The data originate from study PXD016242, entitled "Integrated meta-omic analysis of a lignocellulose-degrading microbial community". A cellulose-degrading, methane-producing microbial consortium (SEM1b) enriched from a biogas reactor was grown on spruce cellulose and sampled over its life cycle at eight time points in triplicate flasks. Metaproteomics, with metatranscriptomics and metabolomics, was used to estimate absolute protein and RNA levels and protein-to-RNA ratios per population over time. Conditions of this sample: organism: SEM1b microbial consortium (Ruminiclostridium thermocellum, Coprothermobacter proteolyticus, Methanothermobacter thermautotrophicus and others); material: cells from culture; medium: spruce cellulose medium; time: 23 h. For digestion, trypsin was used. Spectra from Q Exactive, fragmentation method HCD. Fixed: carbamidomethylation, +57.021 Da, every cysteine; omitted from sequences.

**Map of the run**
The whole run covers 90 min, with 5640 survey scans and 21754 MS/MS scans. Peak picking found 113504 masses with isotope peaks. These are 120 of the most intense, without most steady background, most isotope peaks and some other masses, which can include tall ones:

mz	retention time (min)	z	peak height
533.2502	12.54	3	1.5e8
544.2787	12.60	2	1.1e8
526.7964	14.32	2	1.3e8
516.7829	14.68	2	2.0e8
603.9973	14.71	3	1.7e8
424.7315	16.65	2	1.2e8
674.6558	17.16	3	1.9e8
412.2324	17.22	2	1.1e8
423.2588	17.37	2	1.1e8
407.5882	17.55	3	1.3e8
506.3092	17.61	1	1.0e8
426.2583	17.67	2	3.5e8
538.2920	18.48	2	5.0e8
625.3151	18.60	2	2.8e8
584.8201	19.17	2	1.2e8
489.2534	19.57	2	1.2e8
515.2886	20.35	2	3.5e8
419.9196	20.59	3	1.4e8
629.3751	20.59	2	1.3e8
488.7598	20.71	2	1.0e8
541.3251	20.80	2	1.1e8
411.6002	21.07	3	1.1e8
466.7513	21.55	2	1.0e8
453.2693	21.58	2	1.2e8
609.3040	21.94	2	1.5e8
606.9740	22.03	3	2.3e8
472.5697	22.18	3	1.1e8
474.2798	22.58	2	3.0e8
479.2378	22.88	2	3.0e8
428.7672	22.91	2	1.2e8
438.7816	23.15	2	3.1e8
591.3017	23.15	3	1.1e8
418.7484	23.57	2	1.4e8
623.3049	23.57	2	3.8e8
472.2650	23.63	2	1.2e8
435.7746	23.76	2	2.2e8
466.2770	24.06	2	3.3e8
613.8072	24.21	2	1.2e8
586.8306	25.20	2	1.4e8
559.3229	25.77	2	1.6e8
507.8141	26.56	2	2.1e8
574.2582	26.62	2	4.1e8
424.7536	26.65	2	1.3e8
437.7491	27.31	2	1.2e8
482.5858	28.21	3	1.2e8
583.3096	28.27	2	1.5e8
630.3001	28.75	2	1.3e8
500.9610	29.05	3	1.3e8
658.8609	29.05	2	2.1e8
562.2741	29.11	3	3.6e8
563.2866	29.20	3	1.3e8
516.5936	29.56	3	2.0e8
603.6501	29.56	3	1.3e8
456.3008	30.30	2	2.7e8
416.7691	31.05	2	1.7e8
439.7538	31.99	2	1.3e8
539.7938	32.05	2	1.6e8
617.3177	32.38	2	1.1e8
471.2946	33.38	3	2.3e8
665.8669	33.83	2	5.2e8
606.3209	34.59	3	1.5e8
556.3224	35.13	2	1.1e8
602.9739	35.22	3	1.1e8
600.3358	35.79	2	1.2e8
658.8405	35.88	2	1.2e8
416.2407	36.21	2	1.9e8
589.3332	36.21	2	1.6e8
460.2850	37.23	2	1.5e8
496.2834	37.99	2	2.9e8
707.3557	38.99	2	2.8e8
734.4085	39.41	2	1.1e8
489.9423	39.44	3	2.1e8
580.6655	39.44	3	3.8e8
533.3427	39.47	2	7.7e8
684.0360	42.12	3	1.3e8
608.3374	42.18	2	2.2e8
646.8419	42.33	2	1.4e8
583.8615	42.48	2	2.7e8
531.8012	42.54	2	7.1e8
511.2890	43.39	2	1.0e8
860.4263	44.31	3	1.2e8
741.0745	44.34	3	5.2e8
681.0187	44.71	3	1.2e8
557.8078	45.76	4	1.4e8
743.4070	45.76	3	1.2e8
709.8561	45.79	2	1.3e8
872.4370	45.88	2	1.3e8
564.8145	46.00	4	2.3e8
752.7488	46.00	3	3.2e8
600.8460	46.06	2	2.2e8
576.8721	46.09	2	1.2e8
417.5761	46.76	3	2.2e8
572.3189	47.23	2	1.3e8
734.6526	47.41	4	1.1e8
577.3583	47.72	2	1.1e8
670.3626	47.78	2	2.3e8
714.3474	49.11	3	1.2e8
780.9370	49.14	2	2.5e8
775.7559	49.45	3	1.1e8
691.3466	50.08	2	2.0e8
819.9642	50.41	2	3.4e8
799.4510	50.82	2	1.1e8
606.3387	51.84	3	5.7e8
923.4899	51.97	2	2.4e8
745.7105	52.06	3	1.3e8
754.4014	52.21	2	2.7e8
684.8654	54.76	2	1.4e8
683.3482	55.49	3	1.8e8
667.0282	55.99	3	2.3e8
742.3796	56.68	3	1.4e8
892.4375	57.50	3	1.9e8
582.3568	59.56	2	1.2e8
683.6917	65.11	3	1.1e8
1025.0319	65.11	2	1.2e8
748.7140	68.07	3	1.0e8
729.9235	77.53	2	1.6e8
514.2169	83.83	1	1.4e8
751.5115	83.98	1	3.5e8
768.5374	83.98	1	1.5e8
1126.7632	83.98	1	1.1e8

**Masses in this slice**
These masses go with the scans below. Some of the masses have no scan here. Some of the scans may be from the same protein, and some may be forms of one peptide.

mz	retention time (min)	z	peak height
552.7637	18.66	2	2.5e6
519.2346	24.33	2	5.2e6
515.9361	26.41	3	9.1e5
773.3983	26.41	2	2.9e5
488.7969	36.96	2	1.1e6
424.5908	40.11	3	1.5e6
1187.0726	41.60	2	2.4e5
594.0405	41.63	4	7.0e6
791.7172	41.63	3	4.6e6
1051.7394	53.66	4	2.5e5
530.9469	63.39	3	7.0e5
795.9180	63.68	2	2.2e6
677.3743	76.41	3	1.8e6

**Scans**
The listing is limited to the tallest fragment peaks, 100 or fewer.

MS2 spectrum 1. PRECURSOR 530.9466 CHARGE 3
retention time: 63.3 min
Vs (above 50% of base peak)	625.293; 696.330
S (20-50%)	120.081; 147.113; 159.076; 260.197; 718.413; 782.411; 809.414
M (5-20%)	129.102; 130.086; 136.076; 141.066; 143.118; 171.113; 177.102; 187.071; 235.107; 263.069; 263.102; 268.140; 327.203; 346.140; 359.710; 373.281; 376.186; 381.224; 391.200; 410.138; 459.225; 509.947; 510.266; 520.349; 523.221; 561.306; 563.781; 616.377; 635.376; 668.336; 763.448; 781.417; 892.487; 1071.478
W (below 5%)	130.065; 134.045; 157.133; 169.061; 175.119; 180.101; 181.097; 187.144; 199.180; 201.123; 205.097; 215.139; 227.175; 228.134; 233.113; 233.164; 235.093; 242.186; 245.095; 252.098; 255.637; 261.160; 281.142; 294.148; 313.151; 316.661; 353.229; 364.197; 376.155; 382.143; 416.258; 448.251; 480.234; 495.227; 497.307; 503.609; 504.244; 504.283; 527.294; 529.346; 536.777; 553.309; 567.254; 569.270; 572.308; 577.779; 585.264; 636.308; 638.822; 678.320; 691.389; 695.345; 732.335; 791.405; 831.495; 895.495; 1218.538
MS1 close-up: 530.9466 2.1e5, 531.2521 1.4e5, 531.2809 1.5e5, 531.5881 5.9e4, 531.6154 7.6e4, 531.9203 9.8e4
Candidates:
- [Gln->pyro-Glu]-QRIEDALM[Oxidation]DFLLK 99%
Peak identities: y1 = 147.113 | y2 = 260.197 | y3 = 373.281 | y3^2 = 187.144 | y4 = 520.349 | y5 = 635.376 | y6 = 782.411 | y7 = 895.495 | y7^2 = 448.251 | b2 = 268.140 | b3 = 381.224 | b4 = 510.266 | b4^2 = 255.637 | b5 = 625.293 | b5^2 = 313.151 | b6 = 696.330 | b7 = 809.414 | b9 = 1071.478 | b10 = 1218.538 | y1-H2O = 129.102 | y1-NH3 = 130.086 | y2-H2O = 242.186 | y6-CH4SO = 718.413 | y7-CH4SO = 831.495 | b3-NH3 = 364.197 | b6-H2O = 678.320 | b7-H2O = 791.405 | a3 = 353.229 | a6 = 668.336 | a7 = 781.417 | internal-DA-CO = 159.076 | internal-DA = 187.071 | internal-LL-CO = 199.180 | internal-LL = 227.175 | internal-FL-CO = 233.164 | internal-DF-CO = 235.107 | internal-FL = 261.160 | internal-M[Oxidation]D = 263.069 | internal-DF = 263.102 | internal-LM[Oxidation]D = 376.155 | internal-DFL = 376.186 | internal-M[Oxidation]DF = 410.138 | internal-LM[Oxidation]DF = 523.221 | F immonium = 120.081

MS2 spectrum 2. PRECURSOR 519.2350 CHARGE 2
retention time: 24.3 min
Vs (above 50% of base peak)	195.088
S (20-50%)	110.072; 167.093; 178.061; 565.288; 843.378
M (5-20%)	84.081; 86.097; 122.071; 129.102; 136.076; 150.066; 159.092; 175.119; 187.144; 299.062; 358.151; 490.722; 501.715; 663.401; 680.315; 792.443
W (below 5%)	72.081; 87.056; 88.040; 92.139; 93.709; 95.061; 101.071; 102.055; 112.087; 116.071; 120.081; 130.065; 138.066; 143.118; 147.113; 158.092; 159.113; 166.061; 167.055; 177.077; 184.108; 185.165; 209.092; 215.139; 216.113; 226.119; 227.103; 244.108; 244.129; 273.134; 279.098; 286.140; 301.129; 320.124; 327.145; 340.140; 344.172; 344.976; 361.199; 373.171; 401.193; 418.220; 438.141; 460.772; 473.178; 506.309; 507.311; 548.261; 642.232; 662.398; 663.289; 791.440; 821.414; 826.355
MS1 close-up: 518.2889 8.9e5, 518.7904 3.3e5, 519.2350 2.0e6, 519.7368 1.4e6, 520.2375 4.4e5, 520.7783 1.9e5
Candidates:
- GHYDFGWR 99%
Peak identities: y1 = 175.119 | y2 = 361.199 | y3 = 418.220 | y4 = 565.288 | y5 = 680.315 | y6 = 843.378 | y7^2 = 490.722 | b2 = 195.088 | b3 = 358.151 | b4 = 473.178 | y1-NH3 = 158.092 | y2-NH3 = 344.172 | y3-NH3 = 401.193 | y4-NH3 = 548.261 | y5-NH3 = 663.289 | y6-NH3 = 826.355 | b2-H2O = 177.077 | b3-H2O = 340.140 | a2 = 167.093 | internal-GW-CO = 216.113 | internal-GW = 244.108 | internal-HY-CO = 273.134 | internal-YD = 279.098 | internal-HY = 301.129 | internal-DFG = 320.124 | D immonium = 88.040 | H immonium = 110.072 | R-NH3 immonium = 112.087 | F immonium = 120.081 | Y immonium = 136.076 | W immonium = 159.092

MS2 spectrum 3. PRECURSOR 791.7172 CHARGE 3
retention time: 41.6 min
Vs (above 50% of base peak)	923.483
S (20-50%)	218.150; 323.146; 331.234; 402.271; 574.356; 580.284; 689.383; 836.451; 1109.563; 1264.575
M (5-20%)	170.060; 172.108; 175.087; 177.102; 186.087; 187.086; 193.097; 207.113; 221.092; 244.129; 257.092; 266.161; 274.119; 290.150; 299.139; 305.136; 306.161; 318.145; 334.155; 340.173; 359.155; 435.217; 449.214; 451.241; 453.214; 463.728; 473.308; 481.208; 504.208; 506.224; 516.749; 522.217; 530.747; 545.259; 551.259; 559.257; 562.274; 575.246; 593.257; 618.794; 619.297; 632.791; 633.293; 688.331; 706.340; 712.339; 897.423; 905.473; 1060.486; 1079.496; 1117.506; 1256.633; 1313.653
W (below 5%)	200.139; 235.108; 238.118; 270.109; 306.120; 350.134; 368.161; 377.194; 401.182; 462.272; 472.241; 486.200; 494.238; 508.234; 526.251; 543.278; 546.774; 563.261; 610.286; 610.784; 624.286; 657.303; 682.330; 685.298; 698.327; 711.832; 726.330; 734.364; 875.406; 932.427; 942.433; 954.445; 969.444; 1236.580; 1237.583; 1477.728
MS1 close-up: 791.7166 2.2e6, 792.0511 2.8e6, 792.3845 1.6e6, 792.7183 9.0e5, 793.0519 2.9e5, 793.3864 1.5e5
Candidates:
- NAHKEPGYYGFWSFDTAALAK 99%
Peak identities: y2 = 218.150 | y3 = 331.234 | y4 = 402.271 | y5 = 473.308 | y6 = 574.356 | y7 = 689.383 | y8 = 836.451 | y9 = 923.483 | y10 = 1109.563 | y11 = 1256.633 | y12 = 1313.653 | b2 = 186.087 | b3 = 323.146 | b4 = 451.241 | b5 = 580.284 | b7 = 734.364 | b8 = 897.423 | b8^2 = 449.214 | b9 = 1060.486 | b9^2 = 530.747 | b10 = 1117.506 | b10^2 = 559.257 | b11 = 1264.575 | b11^2 = 632.791 | y2-H2O = 200.139 | y9-H2O = 905.473 | y10-NH3^2 = 546.774 | b3-H2O = 305.136 | b3-NH3 = 306.120 | b5-H2O = 562.274 | b5-NH3 = 563.261 | a11 = 1236.580 | internal-GY-CO = 193.097 | internal-SF-CO = 207.113 | internal-GY = 221.092 | internal-SF = 235.108 | internal-TAA = 244.129 | internal-HK = 266.161 | internal-WS = 274.119 | internal-FW-CO = 306.161 | internal-PGY = 318.145 | internal-FW = 334.155 | internal-SFD = 350.134 | internal-DTAA = 359.155 | internal-YGF = 368.161 | internal-PGYY = 481.208 | internal-PGYYGF = 685.298 | b11^2 isotope = 633.293 | a11 isotope = 1237.583

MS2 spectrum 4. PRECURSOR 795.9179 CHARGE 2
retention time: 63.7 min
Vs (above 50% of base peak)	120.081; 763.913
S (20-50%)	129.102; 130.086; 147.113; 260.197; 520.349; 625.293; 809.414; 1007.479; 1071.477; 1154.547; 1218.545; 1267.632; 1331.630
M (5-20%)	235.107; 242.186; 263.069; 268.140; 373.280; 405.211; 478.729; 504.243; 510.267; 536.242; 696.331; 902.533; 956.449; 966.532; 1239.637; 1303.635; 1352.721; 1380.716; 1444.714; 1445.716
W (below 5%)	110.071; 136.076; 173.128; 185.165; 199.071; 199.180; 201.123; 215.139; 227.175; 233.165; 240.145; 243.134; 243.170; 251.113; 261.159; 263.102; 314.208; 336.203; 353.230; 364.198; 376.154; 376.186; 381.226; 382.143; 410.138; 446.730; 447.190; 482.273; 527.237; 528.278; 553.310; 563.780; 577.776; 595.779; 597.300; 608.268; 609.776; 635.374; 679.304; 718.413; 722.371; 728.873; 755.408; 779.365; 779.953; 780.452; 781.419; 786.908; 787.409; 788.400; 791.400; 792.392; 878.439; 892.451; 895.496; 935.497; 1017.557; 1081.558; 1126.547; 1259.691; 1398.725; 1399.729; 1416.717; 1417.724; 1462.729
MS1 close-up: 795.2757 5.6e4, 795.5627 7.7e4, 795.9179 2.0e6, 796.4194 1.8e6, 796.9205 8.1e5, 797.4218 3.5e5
The same neutral mass as scan 1, in a different charge state and at about the same time. The peaks in common include that scan's b9, b10, y1, y2, y3, y4, y5 and y7.
Candidates:
- [Gln->pyro-Glu]-QRIEDALM[Oxidation]DFLLK 99%
Peak identities: y1 = 147.113 | y2 = 260.197 | y3 = 373.280 | y4 = 520.349 | y5 = 635.374 | y7 = 895.496 | y8 = 966.532 | y9 = 1081.558 | b2 = 268.140 | b3 = 381.226 | b4 = 510.267 | b5 = 625.293 | b6 = 696.331 | b7 = 809.414 | b7^2 = 405.211 | b8 = 956.449 | b8^2 = 478.729 | b9 = 1071.477 | b9^2 = 536.242 | b10 = 1218.545 | b10^2 = 609.776 | b11 = 1331.630 | b12 = 1444.714 | y1-H2O = 129.102 | y1-NH3 = 130.086 | y2-H2O = 242.186 | y2-NH3 = 243.170 | y6-CH4SO = 718.413 | y8-CH4SO = 902.533 | y9-CH4SO = 1017.557 | y11-CH4SO = 1259.691 | b2-NH3 = 251.113 | b3-NH3 = 364.198 | b5-NH3 = 608.268 | b6-NH3 = 679.304 | b7-H2O = 791.400 | b7-NH3 = 792.392 | b8-CH4SO = 892.451 | b9-CH4SO = 1007.479 | b9-H2O^2 = 527.237 | b10-CH4SO = 1154.547 | b11-CH4SO = 1267.632 | b12-CH4SO = 1380.716 | a2 = 240.145 | a3 = 353.230 | a4 = 482.273 | a5 = 597.300 | a7 = 781.419 | a11 = 1303.635 | a12 = 1416.717 | precursor-CH4SO^2 = 763.913 | precursor-H2O^2 = 786.908 | internal-LL-CO = 199.180 | internal-IE-CO = 215.139 | internal-LL = 227.175 | internal-FL-CO = 233.165 | internal-DF-CO = 235.107 | internal-IE = 243.134 | internal-FL = 261.159 | internal-M[Oxidation]D = 263.069 | internal-DF = 263.102 | internal-LM[Oxidation]D = 376.154 | internal-DFL = 376.186 | internal-M[Oxidation]DF = 410.138 | internal-DALM[Oxidation] = 447.190 | F immonium = 120.081 | precursor-H2O^2 isotope = 787.409 | a12 isotope = 1417.724 | b12 isotope = 1445.716

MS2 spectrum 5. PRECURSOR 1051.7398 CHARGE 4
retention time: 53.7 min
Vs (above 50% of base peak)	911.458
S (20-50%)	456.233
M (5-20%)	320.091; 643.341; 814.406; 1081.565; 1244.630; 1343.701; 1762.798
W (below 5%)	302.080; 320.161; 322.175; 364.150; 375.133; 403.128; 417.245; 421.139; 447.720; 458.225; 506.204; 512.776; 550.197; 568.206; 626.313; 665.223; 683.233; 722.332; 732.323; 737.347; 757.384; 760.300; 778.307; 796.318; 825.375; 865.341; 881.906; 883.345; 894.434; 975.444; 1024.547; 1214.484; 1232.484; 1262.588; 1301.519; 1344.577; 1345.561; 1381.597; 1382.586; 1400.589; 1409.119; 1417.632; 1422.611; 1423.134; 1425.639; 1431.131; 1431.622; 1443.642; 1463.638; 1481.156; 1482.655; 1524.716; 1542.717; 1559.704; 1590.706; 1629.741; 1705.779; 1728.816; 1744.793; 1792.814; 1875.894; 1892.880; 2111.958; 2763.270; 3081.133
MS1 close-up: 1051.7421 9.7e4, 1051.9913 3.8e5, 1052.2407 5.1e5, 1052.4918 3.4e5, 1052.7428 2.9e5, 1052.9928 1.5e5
Candidates:
- N[Deamidated]GM[Oxidation]TFDLSWYSVPKEEEDKEEETVVYGIPGNPELER 90%
Peak identities: y3 = 417.245 | y5 = 643.341 | y5^2 = 322.175 | y6 = 757.384 | y7 = 814.406 | y8 = 911.458 | y8^2 = 456.233 | y9 = 1024.547 | y9^2 = 512.776 | y10 = 1081.565 | y11 = 1244.630 | y12 = 1343.701 | b3 = 320.091 | b4 = 421.139 | b5 = 568.206 | b6 = 683.233 | b7 = 796.318 | b8 = 883.345 | b10 = 1232.484 | b23^2 = 1381.597 | b24^2 = 1431.131 | b27^2 = 1590.706 | y5-NH3 = 626.313 | y8-NH3 = 894.434 | y8-NH3^2 = 447.720 | b3-H2O = 302.080 | b4-H2O = 403.128 | b5-H2O = 550.197 | b6-H2O = 665.223 | b7-CH4SO = 732.323 | b7-H2O = 778.307 | b8-H2O = 865.341 | b10-H2O = 1214.484 | b11-H2O = 1301.519 | b12-H2O = 1400.589 | b24-NH3^2 = 1422.611 | internal-VYG = 320.161 | internal-TFD = 364.150 | b24^2 isotope = 1431.622

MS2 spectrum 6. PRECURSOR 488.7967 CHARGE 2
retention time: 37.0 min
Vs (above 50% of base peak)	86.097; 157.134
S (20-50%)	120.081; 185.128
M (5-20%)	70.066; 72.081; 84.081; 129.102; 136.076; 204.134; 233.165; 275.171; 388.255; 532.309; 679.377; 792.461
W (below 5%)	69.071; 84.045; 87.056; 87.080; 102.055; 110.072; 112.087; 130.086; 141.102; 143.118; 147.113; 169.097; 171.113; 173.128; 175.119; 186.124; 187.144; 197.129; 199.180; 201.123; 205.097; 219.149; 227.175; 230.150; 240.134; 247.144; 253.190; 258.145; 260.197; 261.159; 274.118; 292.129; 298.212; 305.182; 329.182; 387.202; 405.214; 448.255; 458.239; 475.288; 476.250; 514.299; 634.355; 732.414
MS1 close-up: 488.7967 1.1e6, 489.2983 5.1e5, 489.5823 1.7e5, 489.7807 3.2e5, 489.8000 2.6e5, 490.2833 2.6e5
Candidates: unassigned

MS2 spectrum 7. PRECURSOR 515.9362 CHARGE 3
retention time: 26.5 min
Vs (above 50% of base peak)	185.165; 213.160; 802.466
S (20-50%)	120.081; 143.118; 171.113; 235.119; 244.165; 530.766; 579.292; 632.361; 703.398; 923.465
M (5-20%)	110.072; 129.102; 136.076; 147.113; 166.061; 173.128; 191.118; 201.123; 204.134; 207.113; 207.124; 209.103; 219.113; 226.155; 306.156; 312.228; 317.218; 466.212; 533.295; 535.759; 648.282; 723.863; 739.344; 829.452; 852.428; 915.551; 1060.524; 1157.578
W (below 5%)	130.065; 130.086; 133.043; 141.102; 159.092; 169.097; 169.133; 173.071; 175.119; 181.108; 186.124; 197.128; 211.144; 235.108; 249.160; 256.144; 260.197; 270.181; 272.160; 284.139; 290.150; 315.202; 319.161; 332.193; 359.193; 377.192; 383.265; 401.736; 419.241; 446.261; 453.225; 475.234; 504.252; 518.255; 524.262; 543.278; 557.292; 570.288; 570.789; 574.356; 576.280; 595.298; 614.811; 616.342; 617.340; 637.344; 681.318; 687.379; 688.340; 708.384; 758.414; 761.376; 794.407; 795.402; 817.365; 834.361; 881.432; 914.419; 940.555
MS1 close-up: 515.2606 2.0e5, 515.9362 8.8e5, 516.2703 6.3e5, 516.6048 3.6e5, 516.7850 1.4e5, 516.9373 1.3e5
Candidates:
- VAFAPHAIYTCAPK 99%
Peak identities: y1 = 147.113 | y2 = 244.165 | y3 = 315.202 | y4 = 475.234 | y5 = 576.280 | y6 = 739.344 | y7 = 852.428 | y8 = 923.465 | y9 = 1060.524 | y9^2 = 530.766 | y10 = 1157.578 | y10^2 = 579.292 | y11^2 = 614.811 | y12^2 = 688.340 | y13^2 = 723.863 | b2 = 171.113 | y1-H2O = 129.102 | y1-NH3 = 130.086 | y2-H2O = 226.155 | y10-H2O^2 = 570.288 | a2 = 143.118 | internal-AFA = 290.150 | internal-APH = 306.156 | internal-APHA = 377.192 | internal-PHAI = 419.241 | internal-FAPH = 453.225 | H immonium = 110.072 | F immonium = 120.081 | C(cam) immonium = 133.043 | Y immonium = 136.076 | y10-H2O^2 isotope = 570.789

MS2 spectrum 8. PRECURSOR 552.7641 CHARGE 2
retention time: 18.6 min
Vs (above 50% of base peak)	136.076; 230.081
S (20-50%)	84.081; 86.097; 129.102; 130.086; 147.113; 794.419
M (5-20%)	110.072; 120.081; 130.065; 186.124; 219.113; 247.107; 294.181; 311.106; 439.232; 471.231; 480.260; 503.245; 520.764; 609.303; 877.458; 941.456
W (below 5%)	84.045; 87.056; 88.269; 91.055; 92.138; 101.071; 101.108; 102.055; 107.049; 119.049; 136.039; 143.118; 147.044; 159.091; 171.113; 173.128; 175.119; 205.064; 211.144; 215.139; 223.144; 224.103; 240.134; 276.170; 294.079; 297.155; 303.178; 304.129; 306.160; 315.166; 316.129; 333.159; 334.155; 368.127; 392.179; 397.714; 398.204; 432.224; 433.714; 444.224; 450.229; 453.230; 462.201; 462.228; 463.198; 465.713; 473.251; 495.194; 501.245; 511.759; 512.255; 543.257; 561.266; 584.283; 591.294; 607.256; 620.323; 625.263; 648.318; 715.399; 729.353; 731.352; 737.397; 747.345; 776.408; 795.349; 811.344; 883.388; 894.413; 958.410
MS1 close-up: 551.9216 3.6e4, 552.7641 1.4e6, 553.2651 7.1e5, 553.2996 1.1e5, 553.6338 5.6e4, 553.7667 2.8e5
Candidates:
- YM[Oxidation]GKEWFK 99%
Peak identities: y1 = 147.113 | y2 = 294.181 | y3 = 480.260 | y4 = 609.303 | y5 = 737.397 | y6 = 794.419 | y6^2 = 397.714 | y7 = 941.456 | y7^2 = 471.231 | b2 = 311.106 | b3 = 368.127 | b5 = 625.263 | b6 = 811.344 | b7 = 958.410 | y1-H2O = 129.102 | y1-NH3 = 130.086 | y2-H2O = 276.170 | y4-H2O = 591.294 | y6-H2O = 776.408 | y7-CH4SO = 877.458 | y7-CH4SO^2 = 439.232 | y7-H2O^2 = 462.228 | b2-CH4SO = 247.107 | b4-CH4SO = 432.224 | b5-CH4SO = 561.266 | b5-H2O = 607.256 | b5-H2O^2 = 304.129 | b6-CH4SO = 747.345 | b7-CH4SO = 894.413 | precursor-CH4SO^2 = 520.764 | internal-GK = 186.124 | internal-M[Oxidation]G = 205.064 | internal-GKE-H2O = 297.155 | internal-WF-CO = 306.160 | internal-GKE = 315.166 | internal-EW = 316.129 | internal-M[Oxidation]GK = 333.159 | internal-WF = 334.155 | internal-KEW = 444.224 | internal-M[Oxidation]GKE = 462.201 | internal-EWF = 463.198 | internal-GKEW = 501.245 | E-H2O immonium = 84.045 | K-NH3 immonium = 84.081 | K immonium = 101.108 | E immonium = 102.055 | F immonium = 120.081 | Y immonium = 136.076 | W immonium = 159.091

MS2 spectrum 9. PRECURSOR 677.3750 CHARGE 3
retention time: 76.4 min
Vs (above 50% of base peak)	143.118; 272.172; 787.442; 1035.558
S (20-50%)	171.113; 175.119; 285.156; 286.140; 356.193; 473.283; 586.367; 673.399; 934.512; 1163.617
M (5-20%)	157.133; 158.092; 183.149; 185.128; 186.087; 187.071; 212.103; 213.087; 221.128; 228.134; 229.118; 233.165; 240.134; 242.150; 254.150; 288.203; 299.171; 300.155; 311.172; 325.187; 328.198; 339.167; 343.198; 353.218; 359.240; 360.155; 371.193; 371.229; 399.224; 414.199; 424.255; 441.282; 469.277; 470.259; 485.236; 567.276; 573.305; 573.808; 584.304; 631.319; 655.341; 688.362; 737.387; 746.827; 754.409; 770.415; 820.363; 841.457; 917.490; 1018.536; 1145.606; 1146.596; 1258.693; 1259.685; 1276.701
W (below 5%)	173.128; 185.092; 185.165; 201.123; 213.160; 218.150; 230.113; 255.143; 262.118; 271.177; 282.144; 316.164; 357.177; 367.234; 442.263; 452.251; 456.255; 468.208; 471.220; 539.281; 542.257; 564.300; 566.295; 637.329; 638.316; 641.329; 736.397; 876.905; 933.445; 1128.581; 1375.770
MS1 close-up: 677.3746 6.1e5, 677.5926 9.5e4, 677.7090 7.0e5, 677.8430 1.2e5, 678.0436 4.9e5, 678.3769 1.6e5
Candidates: unknown

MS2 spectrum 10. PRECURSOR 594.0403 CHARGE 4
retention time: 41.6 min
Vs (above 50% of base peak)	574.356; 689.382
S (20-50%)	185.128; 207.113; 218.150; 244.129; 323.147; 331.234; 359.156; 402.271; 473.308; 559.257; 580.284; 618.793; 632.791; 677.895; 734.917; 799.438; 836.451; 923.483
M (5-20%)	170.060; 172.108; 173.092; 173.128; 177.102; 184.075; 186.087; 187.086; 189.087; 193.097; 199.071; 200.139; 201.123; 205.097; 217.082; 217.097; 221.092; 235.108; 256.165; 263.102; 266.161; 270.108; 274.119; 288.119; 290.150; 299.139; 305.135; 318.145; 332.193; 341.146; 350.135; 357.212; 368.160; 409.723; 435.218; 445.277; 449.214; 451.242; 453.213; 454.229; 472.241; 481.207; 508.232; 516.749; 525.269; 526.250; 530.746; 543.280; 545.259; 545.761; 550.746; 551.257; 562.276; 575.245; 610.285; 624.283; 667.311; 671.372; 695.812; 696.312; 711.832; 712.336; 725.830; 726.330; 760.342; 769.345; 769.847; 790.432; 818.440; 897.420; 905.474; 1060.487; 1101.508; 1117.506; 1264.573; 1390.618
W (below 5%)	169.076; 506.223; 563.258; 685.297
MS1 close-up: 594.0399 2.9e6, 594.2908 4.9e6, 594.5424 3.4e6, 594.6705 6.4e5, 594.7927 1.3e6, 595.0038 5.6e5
Same neutral mass as scan 3, in a different charge state and at about the same time. Shared peaks include scan 3's y2, y3, y4, y5, y6, y7, y8 and y9.
Candidates:
- NAHKEPGYYGFWSFDTAALAK 99%
Peak identities: y2 = 218.150 | y3 = 331.234 | y4 = 402.271 | y5 = 473.308 | y6 = 574.356 | y7 = 689.382 | y8 = 836.451 | y9 = 923.483 | b2 = 186.087 | b3 = 323.147 | b4 = 451.242 | b5 = 580.284 | b8 = 897.420 | b8^2 = 449.214 | b9 = 1060.487 | b9^2 = 530.746 | b10 = 1117.506 | b10^2 = 559.257 | b11 = 1264.573 | b11^2 = 632.791 | b12^2 = 725.830 | b13^2 = 769.345 | y2-H2O = 200.139 | y2-NH3 = 201.123 | y7-H2O = 671.372 | y8-H2O = 818.440 | y8-H2O^2 = 409.723 | y9-H2O = 905.474 | b3-H2O = 305.135 | b5-H2O = 562.276 | b5-NH3 = 563.258 | b10-NH3^2 = 550.746 | b11-NH3^2 = 624.283 | b13-H2O^2 = 760.342 | internal-TA = 173.092 | internal-GF-CO = 177.102 | internal-AL = 185.128 | internal-DT-CO = 189.087 | internal-GY-CO = 193.097 | internal-DT-H2O = 199.071 | internal-GF = 205.097 | internal-SF-CO = 207.113 | internal-DT = 217.082 | internal-SF-H2O = 217.097 | internal-GY = 221.092 | internal-SF = 235.108 | internal-TAA = 244.129 | internal-AAL = 256.165 | internal-FD = 263.102 | internal-HK = 266.161 | internal-DTA-H2O = 270.108 | internal-WS = 274.119 | internal-DTA = 288.119 | internal-PGY = 318.145 | internal-SFD = 350.135 | internal-TAAL = 357.212 | internal-DTAA = 359.156 | internal-YGF = 368.160 | internal-PGYY = 481.207 | internal-PGYYGF = 685.297 | b12^2 isotope = 726.330 | b13^2 isotope = 769.847

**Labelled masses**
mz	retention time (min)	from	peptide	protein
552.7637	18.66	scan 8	YM[Oxidation]GKEWFK	DUF1911 domain-containing protein (A3DJC5)
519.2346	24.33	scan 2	GHYDFGWR	DUF1911 domain-containing protein (A3DJC5)
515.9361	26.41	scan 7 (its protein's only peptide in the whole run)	VAFAPHAIYTCAPK	mtaD (rests on one peptide)
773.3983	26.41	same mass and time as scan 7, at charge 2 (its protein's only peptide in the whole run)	VAFAPHAIYTCAPK	mtaD (rests on one peptide)
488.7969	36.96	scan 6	unassigned	-
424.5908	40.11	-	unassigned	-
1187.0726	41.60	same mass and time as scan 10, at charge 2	NAHKEPGYYGFWSFDTAALAK	DUF1911 domain-containing protein (A3DJC5)
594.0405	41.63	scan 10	NAHKEPGYYGFWSFDTAALAK	DUF1911 domain-containing protein (A3DJC5)
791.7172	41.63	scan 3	NAHKEPGYYGFWSFDTAALAK	DUF1911 domain-containing protein (A3DJC5)
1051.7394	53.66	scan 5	N[Deamidated]GM[Oxidation]TFDLSWYSVPKEEEDKEEETVVYGIPGNPELER	DUF1911 domain-containing protein (A3DJC5)
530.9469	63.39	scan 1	[Gln->pyro-Glu]-QRIEDALM[Oxidation]DFLLK	DUF1911 domain-containing protein (A3DJC5)
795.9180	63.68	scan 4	[Gln->pyro-Glu]-QRIEDALM[Oxidation]DFLLK	DUF1911 domain-containing protein (A3DJC5)
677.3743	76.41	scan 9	unassigned	-

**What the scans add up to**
- Scans 1, 2, 3, 4, 5, 8 and 10: 5 peptides of DUF1911 domain-containing protein (Cthe_2855, A3DJC5, Acetivibrio thermocellus). These scans cover residues 130-142, 187-223 and 247-282 of its 412 residues.